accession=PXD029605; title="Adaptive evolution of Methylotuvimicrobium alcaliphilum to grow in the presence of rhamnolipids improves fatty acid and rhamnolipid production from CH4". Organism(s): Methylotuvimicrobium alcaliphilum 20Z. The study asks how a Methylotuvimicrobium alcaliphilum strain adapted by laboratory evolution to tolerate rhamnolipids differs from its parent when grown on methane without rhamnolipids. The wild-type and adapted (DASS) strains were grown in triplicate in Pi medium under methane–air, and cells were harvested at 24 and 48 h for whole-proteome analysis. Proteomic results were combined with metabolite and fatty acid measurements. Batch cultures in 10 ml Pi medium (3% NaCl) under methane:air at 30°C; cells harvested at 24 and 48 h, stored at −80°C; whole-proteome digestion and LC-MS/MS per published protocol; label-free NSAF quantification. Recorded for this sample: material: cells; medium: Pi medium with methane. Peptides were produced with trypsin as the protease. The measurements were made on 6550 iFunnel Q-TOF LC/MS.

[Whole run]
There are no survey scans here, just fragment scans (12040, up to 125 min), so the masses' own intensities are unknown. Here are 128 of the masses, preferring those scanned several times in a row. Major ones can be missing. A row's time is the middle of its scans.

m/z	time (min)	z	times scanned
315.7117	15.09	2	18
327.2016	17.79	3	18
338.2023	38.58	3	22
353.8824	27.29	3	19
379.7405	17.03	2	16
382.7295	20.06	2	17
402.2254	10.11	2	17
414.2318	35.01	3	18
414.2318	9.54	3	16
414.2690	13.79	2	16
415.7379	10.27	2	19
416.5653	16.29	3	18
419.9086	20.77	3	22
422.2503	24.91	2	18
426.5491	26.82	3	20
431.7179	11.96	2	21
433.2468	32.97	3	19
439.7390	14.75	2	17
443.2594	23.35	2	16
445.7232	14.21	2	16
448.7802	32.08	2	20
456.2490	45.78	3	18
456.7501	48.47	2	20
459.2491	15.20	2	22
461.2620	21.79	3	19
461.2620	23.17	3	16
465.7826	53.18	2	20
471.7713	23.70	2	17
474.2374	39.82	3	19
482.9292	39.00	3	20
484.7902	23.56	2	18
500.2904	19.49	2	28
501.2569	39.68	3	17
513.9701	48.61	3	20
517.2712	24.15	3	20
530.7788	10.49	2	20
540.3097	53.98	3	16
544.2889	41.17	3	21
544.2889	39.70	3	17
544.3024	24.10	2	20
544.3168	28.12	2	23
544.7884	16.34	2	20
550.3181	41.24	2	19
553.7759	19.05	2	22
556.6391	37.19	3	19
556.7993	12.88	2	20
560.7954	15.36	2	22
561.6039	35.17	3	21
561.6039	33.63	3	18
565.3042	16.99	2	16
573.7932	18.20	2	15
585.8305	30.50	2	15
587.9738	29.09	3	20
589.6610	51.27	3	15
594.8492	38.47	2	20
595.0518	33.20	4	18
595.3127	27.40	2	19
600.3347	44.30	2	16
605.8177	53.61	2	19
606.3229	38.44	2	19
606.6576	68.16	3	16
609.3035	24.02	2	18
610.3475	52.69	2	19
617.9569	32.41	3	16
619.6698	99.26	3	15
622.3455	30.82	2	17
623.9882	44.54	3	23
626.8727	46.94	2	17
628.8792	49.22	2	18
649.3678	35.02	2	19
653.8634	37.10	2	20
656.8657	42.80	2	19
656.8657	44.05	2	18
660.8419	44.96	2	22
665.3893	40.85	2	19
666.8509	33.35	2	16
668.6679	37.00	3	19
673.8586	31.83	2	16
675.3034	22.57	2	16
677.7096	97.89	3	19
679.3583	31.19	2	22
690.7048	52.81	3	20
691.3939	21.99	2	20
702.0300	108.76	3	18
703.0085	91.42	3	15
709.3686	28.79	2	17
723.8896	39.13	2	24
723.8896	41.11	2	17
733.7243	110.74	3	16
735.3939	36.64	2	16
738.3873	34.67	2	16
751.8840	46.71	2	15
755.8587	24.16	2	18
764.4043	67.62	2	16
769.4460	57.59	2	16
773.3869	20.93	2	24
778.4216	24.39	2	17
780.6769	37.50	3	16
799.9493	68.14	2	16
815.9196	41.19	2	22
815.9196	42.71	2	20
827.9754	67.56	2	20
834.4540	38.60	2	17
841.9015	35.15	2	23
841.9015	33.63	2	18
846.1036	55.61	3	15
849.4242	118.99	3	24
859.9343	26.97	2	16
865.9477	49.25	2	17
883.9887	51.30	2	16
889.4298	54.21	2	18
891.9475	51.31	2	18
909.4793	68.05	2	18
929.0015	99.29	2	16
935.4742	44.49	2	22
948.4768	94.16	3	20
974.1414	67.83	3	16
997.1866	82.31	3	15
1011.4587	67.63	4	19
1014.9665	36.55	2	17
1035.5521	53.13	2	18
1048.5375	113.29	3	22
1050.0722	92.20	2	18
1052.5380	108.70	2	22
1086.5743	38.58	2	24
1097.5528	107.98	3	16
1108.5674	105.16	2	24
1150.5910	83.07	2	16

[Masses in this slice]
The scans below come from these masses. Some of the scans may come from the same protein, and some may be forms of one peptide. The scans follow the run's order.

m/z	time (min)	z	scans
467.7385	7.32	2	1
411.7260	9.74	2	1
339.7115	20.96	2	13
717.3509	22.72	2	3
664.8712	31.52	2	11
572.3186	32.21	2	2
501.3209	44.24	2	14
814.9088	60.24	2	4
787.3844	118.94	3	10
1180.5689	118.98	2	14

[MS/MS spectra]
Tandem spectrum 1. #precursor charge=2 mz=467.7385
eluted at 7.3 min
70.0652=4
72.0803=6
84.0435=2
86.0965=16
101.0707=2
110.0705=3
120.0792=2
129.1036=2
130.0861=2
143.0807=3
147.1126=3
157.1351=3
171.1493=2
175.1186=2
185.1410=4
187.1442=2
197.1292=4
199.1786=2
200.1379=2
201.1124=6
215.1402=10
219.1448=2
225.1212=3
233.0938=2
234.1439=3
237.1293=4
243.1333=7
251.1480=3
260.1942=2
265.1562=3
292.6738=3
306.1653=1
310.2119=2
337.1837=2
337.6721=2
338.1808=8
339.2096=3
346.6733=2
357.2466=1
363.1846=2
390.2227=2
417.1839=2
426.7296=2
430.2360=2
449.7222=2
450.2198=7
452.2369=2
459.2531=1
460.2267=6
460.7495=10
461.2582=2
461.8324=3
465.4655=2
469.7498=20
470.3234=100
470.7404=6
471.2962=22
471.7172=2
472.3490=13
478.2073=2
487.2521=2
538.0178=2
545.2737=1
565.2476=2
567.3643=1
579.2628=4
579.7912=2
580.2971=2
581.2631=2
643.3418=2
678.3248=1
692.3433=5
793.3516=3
Peak annotations: 147.1126: y1+ +K | 234.1439: y2+ +S | 363.1846: y3+ +E | 450.2198: y4+ +S | 579.2628: y5+ +E | 692.3433: y6+ +L | 346.6733: y6++ | 243.1333: b2+ +EL | 130.0861: y1-NH3+ | 337.6721: y6-H2O++ | 225.1212: b2-H2O+ | 215.1402: a2+ | 84.0435: imm(E-H2O) | 86.0965: imm(L/I)
Peptide: ELLESESK [0.99]
From: Phosphogluconate dehydratase (edd, G4SWZ7)

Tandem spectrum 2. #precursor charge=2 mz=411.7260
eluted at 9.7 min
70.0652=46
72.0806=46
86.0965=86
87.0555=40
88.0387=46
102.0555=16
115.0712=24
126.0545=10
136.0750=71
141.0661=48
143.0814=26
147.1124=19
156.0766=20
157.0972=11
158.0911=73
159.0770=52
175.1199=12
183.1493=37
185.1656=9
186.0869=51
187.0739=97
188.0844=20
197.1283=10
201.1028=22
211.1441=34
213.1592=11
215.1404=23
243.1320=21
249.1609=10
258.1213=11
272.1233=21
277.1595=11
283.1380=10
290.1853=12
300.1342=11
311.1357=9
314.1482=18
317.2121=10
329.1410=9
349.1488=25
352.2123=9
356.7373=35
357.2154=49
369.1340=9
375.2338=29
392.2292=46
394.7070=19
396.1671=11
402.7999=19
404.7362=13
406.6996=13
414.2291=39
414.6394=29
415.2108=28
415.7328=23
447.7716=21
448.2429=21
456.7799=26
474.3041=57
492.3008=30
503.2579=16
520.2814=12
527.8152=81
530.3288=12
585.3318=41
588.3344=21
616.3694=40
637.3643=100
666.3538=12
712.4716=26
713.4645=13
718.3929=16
Peak annotations: 175.1199: y1+ +R | 375.2338: y3+ +SL | 474.3041: y4+ +V | 637.3643: y5+ +Y | 186.0869: b2+ +NA | 349.1488: b3+ +Y | 87.0555: a1+ | 158.0911: a2+ | 72.0806: imm(V) | 86.0965: imm(L/I) | 136.0750: imm(Y)
Peptide: NAYVSLR [0.90]
From: FlgO domain-containing protein (MEALZ_2474, G4SWE1)

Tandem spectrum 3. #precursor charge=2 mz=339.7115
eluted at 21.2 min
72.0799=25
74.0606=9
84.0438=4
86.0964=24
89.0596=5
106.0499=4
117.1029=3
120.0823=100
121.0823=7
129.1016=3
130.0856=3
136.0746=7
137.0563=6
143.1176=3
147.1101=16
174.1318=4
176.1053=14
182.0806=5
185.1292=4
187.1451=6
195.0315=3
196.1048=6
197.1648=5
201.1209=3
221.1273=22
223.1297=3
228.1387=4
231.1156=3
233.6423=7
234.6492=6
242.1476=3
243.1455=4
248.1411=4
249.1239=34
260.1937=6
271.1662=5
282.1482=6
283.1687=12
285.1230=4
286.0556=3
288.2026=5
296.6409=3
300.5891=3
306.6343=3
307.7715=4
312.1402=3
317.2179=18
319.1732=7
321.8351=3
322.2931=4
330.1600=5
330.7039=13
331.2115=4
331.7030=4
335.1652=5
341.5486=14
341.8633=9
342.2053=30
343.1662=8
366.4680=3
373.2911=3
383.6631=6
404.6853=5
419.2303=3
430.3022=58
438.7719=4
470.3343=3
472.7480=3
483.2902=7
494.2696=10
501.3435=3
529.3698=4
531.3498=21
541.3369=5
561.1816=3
Peak annotations: nothing assigned
Peptide: no reliable match

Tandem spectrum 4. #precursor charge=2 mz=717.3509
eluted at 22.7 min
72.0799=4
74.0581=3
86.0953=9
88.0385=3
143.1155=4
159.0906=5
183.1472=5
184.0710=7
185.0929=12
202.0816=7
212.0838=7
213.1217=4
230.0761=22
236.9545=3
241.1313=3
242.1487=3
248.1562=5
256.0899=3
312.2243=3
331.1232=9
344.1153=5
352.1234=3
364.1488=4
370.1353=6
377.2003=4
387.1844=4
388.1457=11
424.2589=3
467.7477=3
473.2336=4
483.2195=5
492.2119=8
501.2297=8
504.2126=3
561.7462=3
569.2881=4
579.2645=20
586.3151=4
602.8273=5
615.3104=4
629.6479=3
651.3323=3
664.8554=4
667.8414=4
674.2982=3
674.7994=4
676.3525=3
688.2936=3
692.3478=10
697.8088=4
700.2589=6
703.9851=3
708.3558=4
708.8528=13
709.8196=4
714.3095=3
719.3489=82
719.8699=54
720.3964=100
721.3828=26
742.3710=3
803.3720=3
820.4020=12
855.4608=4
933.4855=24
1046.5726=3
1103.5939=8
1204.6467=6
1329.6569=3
Peak annotations: 248.1562: y2+ +TK | 377.2003: y3+ +E | 579.2645: y5+ +SD | 692.3478: y6+ +L | 820.4020: y7+ +Q | 933.4855: y8+ +L | 1046.5726: y9+ +I | 1103.5939: y10+ +G | 1204.6467: y11+ +T | 602.8273: y11++ | 230.0761: b2+ +ND | 331.1232: b3+ +T | 388.1457: b4+ +G | 501.2297: b5+ +I | 742.3710: b7+ +LQ | 855.4608: b8+ +L | 803.3720: y7-NH3+ | 651.3323: y12-H2O++ | 370.1353: b4-H2O+ | 483.2195: b5-H2O+ | 202.0816: a2+ | 473.2336: a5+ | 708.3558: precursor-H2O++ | 708.8528: precursor-NH3++ | 387.1844: internal DTGI | 86.0953: imm(L/I) | 88.0385: imm(D)
Peptide: NDTGILQLSDETK [0.90]
From: FlgO domain-containing protein (MEALZ_2474, G4SWE1)

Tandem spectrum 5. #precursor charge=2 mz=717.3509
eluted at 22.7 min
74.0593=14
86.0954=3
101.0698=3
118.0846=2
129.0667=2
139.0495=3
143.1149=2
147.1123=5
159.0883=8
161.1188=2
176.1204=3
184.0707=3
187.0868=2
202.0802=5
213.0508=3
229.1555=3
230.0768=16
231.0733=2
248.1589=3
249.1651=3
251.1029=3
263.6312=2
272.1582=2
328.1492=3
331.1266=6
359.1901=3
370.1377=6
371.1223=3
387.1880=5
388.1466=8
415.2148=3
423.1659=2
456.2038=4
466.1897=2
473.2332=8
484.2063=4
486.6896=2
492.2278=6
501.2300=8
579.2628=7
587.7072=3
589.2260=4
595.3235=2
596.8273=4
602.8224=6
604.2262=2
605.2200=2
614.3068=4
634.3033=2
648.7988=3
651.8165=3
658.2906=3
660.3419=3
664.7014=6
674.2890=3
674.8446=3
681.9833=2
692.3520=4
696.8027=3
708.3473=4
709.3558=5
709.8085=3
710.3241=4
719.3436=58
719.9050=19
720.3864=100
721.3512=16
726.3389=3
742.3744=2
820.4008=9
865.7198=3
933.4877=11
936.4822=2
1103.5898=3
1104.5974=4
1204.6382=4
The same precursor as scan 4 and at about the same time. The peaks in common include scan 4's y2+, y5+, y6+, y7+, y8+, y10+, y11+ and y11++.
Peak annotations: 147.1123: y1+ +K | 248.1589: y2+ +T | 492.2278: y4+ +DE | 579.2628: y5+ +S | 692.3520: y6+ +L | 820.4008: y7+ +Q | 933.4877: y8+ +L | 1103.5898: y10+ +GI | 1204.6382: y11+ +T | 602.8224: y11++ | 660.3419: y12++ +D | 230.0768: b2+ +ND | 331.1266: b3+ +T | 388.1466: b4+ +G | 501.2300: b5+ +I | 614.3068: b6+ +L | 742.3744: b7+ +Q | 359.1901: y3-H2O+ | 651.8165: y12-NH3++ | 213.0508: b2-NH3+ | 370.1377: b4-H2O+ | 371.1223: b4-NH3+ | 484.2063: b5-NH3+ | 202.0802: a2+ | 473.2332: a5+ | 708.3473: precursor-H2O++ | 272.1582: internal TGI | 387.1880: internal DTGI | 74.0593: imm(T) | 86.0954: imm(L/I) | 101.0698: imm(Q) | 1104.5974: y10+ isotope
Peptide: NDTGILQLSDETK [0.90]
From: FlgO domain-containing protein (MEALZ_2474, G4SWE1)

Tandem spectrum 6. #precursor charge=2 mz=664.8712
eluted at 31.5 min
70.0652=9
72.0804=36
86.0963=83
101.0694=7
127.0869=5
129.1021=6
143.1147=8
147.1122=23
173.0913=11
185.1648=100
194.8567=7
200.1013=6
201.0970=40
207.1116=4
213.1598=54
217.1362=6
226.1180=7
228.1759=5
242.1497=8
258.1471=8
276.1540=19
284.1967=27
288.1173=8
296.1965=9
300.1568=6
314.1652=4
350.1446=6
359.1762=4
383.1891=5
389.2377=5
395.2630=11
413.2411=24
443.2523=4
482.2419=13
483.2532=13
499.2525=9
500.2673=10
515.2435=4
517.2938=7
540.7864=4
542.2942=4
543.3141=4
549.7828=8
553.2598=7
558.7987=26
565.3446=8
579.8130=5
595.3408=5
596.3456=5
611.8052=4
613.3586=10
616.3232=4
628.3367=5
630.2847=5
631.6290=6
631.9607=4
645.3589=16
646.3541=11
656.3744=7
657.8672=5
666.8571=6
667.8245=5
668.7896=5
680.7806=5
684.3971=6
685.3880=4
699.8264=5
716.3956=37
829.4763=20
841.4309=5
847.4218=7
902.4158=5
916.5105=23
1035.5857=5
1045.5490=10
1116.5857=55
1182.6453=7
Peak annotations: 147.1122: y1+ +K | 517.2938: y5+ | 829.4763: y8+ +VRG | 916.5105: y9+ +S | 1045.5490: y10+ +E | 284.1967: b3+ +AIV | 413.2411: b4+ +E | 500.2673: b5+ +S | 1182.6453: b12+ | 129.1021: y1-H2O+ | 656.3744: precursor-NH3++ | 72.0804: imm(V) | 86.0963: imm(L/I)
Peptide: AIVESVRGDALAK [0.80]
From: Alpha/beta hydrolase fold protein (MEALZ_0239, G4SW18), if the peptide is right

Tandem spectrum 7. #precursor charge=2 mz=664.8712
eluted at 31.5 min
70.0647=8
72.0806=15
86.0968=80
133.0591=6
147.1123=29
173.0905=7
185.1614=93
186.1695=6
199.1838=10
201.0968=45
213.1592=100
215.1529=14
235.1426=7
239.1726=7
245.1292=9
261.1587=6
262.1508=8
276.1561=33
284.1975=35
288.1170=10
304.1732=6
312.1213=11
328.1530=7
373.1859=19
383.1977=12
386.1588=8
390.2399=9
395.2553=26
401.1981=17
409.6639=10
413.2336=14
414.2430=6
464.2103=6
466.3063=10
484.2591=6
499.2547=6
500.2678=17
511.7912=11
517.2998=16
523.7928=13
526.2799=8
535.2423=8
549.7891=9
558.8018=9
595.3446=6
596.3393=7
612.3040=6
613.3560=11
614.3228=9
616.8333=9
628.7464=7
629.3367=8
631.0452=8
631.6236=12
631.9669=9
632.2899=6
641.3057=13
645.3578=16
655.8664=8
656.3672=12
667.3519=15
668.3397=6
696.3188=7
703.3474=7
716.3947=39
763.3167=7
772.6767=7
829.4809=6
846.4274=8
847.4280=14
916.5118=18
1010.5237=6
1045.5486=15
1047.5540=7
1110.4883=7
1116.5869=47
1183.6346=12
Peak annotations: 147.1123: y1+ +K | 517.2998: y5+ | 829.4809: y8+ +VRG | 916.5118: y9+ +S | 1045.5486: y10+ +E | 284.1975: b3+ +AIV | 413.2336: b4+ +E | 500.2678: b5+ +S | 655.8664: precursor-H2O++ | 656.3672: precursor-NH3++ | 72.0806: imm(V) | 86.0968: imm(L/I)
Peptide: AIVESVRGDALAK [0.85]
From: Alpha/beta hydrolase fold protein (MEALZ_0239, G4SW18)

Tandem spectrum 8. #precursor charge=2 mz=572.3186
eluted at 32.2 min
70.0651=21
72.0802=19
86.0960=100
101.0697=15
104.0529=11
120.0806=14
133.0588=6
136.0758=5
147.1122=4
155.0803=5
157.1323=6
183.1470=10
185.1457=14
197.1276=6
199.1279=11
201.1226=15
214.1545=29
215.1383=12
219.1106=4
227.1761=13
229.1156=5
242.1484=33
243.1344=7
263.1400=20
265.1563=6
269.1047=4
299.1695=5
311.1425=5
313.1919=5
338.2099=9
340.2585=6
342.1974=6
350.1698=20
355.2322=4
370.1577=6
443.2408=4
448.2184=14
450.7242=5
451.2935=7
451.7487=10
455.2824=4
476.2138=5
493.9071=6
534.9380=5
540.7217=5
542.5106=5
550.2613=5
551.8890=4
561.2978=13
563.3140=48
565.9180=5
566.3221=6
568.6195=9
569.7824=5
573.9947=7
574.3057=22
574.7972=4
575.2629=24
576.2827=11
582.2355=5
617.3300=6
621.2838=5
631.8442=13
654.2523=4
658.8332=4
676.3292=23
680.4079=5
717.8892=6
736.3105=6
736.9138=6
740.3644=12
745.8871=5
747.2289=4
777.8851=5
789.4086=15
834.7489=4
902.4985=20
Peak annotations: 448.2184: y4+ | 561.2978: y5+ +L | 676.3292: y6+ +D | 789.4086: y7+ +L | 902.4985: y8+ +L | 451.7487: y8++ | 242.1484: b2+ +QI | 355.2322: b3+ +L | 443.2408: y8-NH3++ | 338.2099: b3-NH3+ | 451.2935: b4-NH3+ | 566.3221: b5-NH3+ | 101.0697: a1+ | 214.1545: a2+ | 563.3140: precursor-H2O++ | 201.1226: internal LD-CO | 227.1761: internal IL | 229.1156: internal LD | 340.2585: internal ILL | 455.2824: internal ILLD | 86.0960: imm(L/I)
Peptide: QILLDLDSAR [0.99]
From: Enzyme (MEALZ_0981, G4T3X6)

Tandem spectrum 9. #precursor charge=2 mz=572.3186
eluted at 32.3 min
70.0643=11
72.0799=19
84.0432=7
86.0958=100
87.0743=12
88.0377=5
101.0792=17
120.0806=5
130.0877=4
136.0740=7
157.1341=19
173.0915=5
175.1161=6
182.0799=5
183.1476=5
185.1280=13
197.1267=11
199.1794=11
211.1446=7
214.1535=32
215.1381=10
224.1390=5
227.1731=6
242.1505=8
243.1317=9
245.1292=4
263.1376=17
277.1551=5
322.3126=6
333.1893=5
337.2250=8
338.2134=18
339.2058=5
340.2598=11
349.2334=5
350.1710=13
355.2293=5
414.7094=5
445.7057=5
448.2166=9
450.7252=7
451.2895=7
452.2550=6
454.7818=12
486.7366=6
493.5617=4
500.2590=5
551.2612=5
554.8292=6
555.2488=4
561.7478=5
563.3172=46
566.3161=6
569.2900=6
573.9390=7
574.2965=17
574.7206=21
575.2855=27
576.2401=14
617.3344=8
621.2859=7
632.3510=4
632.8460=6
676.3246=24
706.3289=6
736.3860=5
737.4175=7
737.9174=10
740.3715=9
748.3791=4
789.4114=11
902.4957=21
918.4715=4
Same precursor as scan 8 and at about the same time. Recurring here: scan 8's b2+, b3+, y4+, y6+, y7+ and y8+.
Peak annotations: 175.1161: y1+ +R | 333.1893: y3+ +SA | 448.2166: y4+ +D | 676.3246: y6+ +DL | 789.4114: y7+ +L | 902.4957: y8+ +L | 242.1505: b2+ +QI | 355.2293: b3+ +L | 224.1390: b2-H2O+ | 337.2250: b3-H2O+ | 451.2895: b4-NH3+ | 566.3161: b5-NH3+ | 214.1535: a2+ | 563.3172: precursor-H2O++ | 340.2598: internal ILL | 84.0432: imm(Q-NH3) | 86.0958: imm(L/I)
Peptide: QILLDLDSAR [0.99]
From: Enzyme (MEALZ_0981, G4T3X6)

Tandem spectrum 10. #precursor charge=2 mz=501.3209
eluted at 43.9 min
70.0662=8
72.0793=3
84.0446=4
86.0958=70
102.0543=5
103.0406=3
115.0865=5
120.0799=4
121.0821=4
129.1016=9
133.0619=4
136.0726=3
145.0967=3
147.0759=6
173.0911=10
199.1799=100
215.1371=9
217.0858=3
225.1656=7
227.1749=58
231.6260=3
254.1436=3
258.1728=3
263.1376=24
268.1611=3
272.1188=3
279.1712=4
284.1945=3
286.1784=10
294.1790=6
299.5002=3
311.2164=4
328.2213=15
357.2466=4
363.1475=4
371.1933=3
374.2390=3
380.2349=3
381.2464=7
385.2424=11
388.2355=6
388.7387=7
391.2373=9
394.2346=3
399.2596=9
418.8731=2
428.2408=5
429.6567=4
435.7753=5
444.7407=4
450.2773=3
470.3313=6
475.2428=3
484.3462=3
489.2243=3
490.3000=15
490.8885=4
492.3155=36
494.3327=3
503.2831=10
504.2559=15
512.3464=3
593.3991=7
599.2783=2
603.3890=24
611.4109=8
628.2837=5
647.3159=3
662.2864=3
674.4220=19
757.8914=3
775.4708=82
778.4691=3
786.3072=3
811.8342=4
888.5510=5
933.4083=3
Peak annotations: nothing assigned
Peptide: no peptide assigned

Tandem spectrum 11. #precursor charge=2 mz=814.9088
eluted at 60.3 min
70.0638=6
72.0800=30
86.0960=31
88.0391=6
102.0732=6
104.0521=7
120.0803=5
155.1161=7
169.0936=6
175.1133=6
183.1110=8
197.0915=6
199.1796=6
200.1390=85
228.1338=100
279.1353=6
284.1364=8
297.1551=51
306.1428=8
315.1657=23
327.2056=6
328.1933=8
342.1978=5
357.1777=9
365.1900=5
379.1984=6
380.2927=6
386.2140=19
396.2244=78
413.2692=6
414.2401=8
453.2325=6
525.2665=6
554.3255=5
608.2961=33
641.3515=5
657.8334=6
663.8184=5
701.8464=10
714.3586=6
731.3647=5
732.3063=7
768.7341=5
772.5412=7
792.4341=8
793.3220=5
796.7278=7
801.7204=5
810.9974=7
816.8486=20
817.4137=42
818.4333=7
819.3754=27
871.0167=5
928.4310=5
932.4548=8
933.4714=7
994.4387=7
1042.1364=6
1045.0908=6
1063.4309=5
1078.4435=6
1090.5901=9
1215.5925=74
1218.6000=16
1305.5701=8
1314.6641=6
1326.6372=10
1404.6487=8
Peak annotations: 386.2140: y4+ | 819.3754: y9+ | 932.4548: y10+ +L | 1215.5925: y12+ +PW | 608.2961: y12++ | 1314.6641: y13+ +V | 657.8334: y13++ | 228.1338: b2+ +NL | 315.1657: b3+ +S | 414.2401: b4+ +V | 297.1551: b3-H2O+ | 396.2244: b4-H2O+ | 792.4341: b7-H2O+ | 200.1390: a2+ | 70.0638: imm(P) | 72.0800: imm(V) | 86.0960: imm(L/I) | 88.0391: imm(D) | 120.0803: imm(F)
Peptide: NLSVPWLGGFGDGPGR [0.90]
From: cytochrome-c oxidase (MEALZ_2312, G4SUT4)

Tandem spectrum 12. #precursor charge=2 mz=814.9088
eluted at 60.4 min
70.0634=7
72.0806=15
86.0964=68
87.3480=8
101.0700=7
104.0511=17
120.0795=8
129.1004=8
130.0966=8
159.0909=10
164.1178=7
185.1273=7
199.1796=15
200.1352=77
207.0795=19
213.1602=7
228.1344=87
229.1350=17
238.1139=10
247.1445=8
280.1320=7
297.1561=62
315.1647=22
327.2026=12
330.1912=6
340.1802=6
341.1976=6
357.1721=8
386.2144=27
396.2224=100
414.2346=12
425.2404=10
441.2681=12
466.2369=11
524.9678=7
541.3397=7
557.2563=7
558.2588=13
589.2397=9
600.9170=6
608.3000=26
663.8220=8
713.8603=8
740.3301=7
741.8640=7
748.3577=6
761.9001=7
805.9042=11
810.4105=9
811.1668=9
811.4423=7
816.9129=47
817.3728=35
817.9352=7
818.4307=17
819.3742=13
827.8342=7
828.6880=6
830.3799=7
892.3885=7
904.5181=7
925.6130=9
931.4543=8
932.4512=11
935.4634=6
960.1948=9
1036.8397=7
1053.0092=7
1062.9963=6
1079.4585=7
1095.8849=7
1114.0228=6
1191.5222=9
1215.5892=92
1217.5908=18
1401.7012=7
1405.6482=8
The same precursor as scan 11 and at about the same time. The peaks in common include that scan's b2+, b3+, b4+, y4+, y9+, y10+, y12+ and y12++.
Peak annotations: 386.2144: y4+ | 558.2588: y6+ +GD | 819.3742: y9+ +GGF | 932.4512: y10+ +L | 1215.5892: y12+ +PW | 608.3000: y12++ | 1401.7012: y14+ +SV | 228.1344: b2+ +NL | 315.1647: b3+ +S | 414.2346: b4+ +V | 297.1561: b3-H2O+ | 396.2224: b4-H2O+ | 805.9042: precursor-H2O++ | 70.0634: imm(P) | 72.0806: imm(V) | 86.0964: imm(L/I) | 120.0795: imm(F) | 159.0909: imm(W) | 229.1350: b2+ isotope
Peptide: NLSVPWLGGFGDGPGR [0.90]
From: cytochrome-c oxidase (MEALZ_2312, G4SUT4)

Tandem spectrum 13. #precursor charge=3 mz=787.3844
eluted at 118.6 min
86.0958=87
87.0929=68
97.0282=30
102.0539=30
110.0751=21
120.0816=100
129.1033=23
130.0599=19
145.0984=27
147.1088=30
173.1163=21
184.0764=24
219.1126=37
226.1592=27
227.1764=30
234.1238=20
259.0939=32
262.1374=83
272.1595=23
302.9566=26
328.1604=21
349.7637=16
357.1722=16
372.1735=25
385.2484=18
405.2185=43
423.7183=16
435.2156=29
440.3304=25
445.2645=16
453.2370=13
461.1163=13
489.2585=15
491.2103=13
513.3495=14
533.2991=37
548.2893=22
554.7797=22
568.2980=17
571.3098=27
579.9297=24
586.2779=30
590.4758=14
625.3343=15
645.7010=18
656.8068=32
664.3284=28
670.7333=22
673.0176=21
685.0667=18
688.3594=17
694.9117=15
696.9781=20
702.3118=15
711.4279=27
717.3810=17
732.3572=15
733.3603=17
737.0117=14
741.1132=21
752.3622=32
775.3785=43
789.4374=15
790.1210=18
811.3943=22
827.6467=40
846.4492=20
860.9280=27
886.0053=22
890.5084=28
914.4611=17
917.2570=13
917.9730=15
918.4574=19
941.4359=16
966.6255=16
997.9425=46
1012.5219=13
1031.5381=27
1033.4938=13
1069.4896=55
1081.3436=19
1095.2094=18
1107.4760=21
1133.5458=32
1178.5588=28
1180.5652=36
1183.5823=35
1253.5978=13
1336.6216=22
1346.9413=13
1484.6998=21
Peak annotations: 147.1088: y1+ +K | 262.1374: y2+ +D | 664.3284: y6+ | 811.3943: y7+ +F | 1069.4896: y9+ +EE | 1253.5978: y11+ +AL | 491.2103: b4+ | 717.3810: b6+ +LL | 1178.5588: b10+ | 586.2779: b5-H2O+ | 1180.5652: precursor++ | 272.1595: internal SLA | 357.1722: internal LEN | 372.1735: internal LEE | 86.0958: imm(L/I) | 102.0539: imm(E) | 120.0816: imm(F)
Peptide: FDIDLLENFALEEFMSLADK [0.90]
From: Zinc ribbon-containing protein (MEALZ_3400, G4SUB4)

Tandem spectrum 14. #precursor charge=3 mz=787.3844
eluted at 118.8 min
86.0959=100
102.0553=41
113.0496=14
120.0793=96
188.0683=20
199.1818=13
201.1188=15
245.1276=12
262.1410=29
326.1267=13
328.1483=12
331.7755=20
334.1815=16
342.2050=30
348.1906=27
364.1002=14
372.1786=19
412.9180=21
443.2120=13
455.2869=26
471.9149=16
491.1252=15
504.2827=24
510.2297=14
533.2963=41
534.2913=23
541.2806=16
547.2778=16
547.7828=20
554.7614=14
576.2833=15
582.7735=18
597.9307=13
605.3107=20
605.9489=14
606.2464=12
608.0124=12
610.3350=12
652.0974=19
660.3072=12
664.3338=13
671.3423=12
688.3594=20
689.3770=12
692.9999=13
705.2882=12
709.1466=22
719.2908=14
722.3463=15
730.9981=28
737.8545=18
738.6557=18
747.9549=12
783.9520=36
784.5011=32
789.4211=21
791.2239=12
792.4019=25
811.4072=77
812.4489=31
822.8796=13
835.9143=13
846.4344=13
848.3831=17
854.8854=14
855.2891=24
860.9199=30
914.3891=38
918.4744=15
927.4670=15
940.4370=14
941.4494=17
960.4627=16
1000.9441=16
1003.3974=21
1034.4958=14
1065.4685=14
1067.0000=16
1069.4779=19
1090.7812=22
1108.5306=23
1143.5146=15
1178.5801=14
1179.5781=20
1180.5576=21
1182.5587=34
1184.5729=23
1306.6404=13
The same precursor as scan 13 and at about the same time. Recurring here: that scan's b10+, y2+, y6+, y7+ and y9+.
Peak annotations: 262.1410: y2+ +DK | 533.2963: y5+ +SLA | 664.3338: y6+ +M | 811.4072: y7+ +F | 940.4370: y8+ +E | 1069.4779: y9+ +E | 1182.5587: y10+ +L | 846.4344: b7+ | 960.4627: b8+ +N | 1178.5801: b10+ +FA | 582.7735: y10-H2O++ | 348.1906: a3+ | 342.2050: internal IDL | 372.1786: internal LEE | 443.2120: internal ALEE | 455.2869: internal IDLL | 86.0959: imm(L/I) | 102.0553: imm(E) | 120.0793: imm(F) | 1179.5781: b10+ isotope
Peptide: FDIDLLENFALEEFMSLADK [0.90]
From: Zinc ribbon-containing protein (MEALZ_3400, G4SUB4)

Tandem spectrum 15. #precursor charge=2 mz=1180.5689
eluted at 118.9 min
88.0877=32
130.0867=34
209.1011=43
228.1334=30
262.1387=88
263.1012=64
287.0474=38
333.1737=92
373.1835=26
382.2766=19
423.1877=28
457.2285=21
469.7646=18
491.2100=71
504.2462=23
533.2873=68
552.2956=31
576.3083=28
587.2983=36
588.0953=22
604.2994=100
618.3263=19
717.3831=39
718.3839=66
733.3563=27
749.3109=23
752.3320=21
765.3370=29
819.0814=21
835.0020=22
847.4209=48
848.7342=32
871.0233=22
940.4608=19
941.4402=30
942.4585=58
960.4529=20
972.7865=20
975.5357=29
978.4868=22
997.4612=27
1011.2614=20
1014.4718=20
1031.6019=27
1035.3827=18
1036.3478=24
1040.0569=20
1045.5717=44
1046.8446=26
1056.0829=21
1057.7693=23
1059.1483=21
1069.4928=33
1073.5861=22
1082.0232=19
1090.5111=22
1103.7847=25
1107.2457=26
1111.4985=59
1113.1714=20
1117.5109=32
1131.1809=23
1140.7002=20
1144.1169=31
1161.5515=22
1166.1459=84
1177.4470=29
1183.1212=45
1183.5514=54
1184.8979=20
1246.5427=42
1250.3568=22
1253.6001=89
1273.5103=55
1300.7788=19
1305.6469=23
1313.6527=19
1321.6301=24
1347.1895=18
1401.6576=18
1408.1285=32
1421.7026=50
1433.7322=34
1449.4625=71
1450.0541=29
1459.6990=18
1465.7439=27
The same neutral mass as scan 13, in a different charge state and at about the same time. Recurring here: scan 13's b4+, b6+, y2+, y9+ and y11+.
Peak annotations: 262.1387: y2+ +DK | 333.1737: y3+ +A | 533.2873: y5+ +SL | 940.4608: y8+ +EFM | 1069.4928: y9+ +E | 1253.6001: y11+ +AL | 263.1012: b2+ +FD | 491.2100: b4+ +ID | 604.2994: b5+ +L | 717.3831: b6+ +L | 960.4529: b8+ +EN | 130.0867: y1-NH3+ | 942.4585: b8-H2O+ | 1090.5111: b9-NH3+ | 1161.5515: b10-NH3+ | 457.2285: internal DIDL | 504.2462: internal LENF
Peptide: FDIDLLENFALEEFMSLADK [0.99]
From: Zinc ribbon-containing protein (MEALZ_3400, G4SUB4)

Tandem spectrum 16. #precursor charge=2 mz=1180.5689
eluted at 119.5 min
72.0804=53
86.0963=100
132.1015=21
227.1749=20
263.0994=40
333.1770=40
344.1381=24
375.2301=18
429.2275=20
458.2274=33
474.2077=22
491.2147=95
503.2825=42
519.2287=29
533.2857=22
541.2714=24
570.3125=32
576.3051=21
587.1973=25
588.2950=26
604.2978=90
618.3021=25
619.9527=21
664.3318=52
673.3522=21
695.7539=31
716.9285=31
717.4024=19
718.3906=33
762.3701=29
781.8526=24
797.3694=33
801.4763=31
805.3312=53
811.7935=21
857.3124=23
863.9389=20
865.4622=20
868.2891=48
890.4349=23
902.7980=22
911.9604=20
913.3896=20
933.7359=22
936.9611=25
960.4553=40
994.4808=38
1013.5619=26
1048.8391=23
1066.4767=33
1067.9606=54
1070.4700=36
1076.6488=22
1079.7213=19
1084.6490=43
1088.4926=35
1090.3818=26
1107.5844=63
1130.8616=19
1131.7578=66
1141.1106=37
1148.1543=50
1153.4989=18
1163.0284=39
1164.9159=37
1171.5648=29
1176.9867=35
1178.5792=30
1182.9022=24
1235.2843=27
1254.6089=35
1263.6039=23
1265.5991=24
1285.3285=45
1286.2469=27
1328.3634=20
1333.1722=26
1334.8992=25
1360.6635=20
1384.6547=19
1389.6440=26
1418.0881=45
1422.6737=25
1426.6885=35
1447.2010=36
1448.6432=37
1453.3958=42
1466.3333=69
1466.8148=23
Same precursor as scan 15. Recurring here: scan 15's b2+, b4+, b5+, b8+, y3+ and y5+.
Peak annotations: 333.1770: y3+ +ADK | 533.2857: y5+ +SL | 664.3318: y6+ +M | 263.0994: b2+ +FD | 491.2147: b4+ +ID | 604.2978: b5+ +L | 960.4553: b8+ +LEN | 1178.5792: b10+ +FA | 429.2275: y4-NH3+ | 618.3021: y11-H2O++ | 576.3051: a5+ | 1171.5648: precursor-H2O++ | 86.0963: imm(L/I)
Peptide: FDIDLLENFALEEFMSLADK [0.90]
From: Zinc ribbon-containing protein (MEALZ_3400, G4SUB4)

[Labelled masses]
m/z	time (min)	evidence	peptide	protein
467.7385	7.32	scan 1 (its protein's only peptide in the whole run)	ELLESESK	edd (rests on one peptide)
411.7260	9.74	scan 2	NAYVSLR	FlgO domain-containing protein (G4SWE1)
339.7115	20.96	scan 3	not assigned	-
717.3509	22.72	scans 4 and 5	NDTGILQLSDETK	FlgO domain-containing protein (G4SWE1)
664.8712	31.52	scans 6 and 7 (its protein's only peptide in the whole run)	AIVESVRGDALAK	Alpha/beta hydrolase fold protein (G4SW18) (rests on one peptide)
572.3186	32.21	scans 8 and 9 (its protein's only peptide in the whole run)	QILLDLDSAR	Enzyme (G4T3X6) (rests on one peptide)
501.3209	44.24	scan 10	not assigned	-
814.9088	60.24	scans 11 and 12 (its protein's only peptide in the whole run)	NLSVPWLGGFGDGPGR	cytochrome-c oxidase (G4SUT4) (rests on one peptide)
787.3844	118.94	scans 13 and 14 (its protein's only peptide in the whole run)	FDIDLLENFALEEFMSLADK	Zinc ribbon-containing protein (G4SUB4) (rests on one peptide)
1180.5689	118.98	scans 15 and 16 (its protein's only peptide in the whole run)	FDIDLLENFALEEFMSLADK	Zinc ribbon-containing protein (G4SUB4) (rests on one peptide)

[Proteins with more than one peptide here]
- Scans 2, 4 and 5: 2 peptides of FlgO domain-containing protein (MEALZ_2474, G4SWE1). These scans cover residues 108-120 and 142-148 of its 205 residues.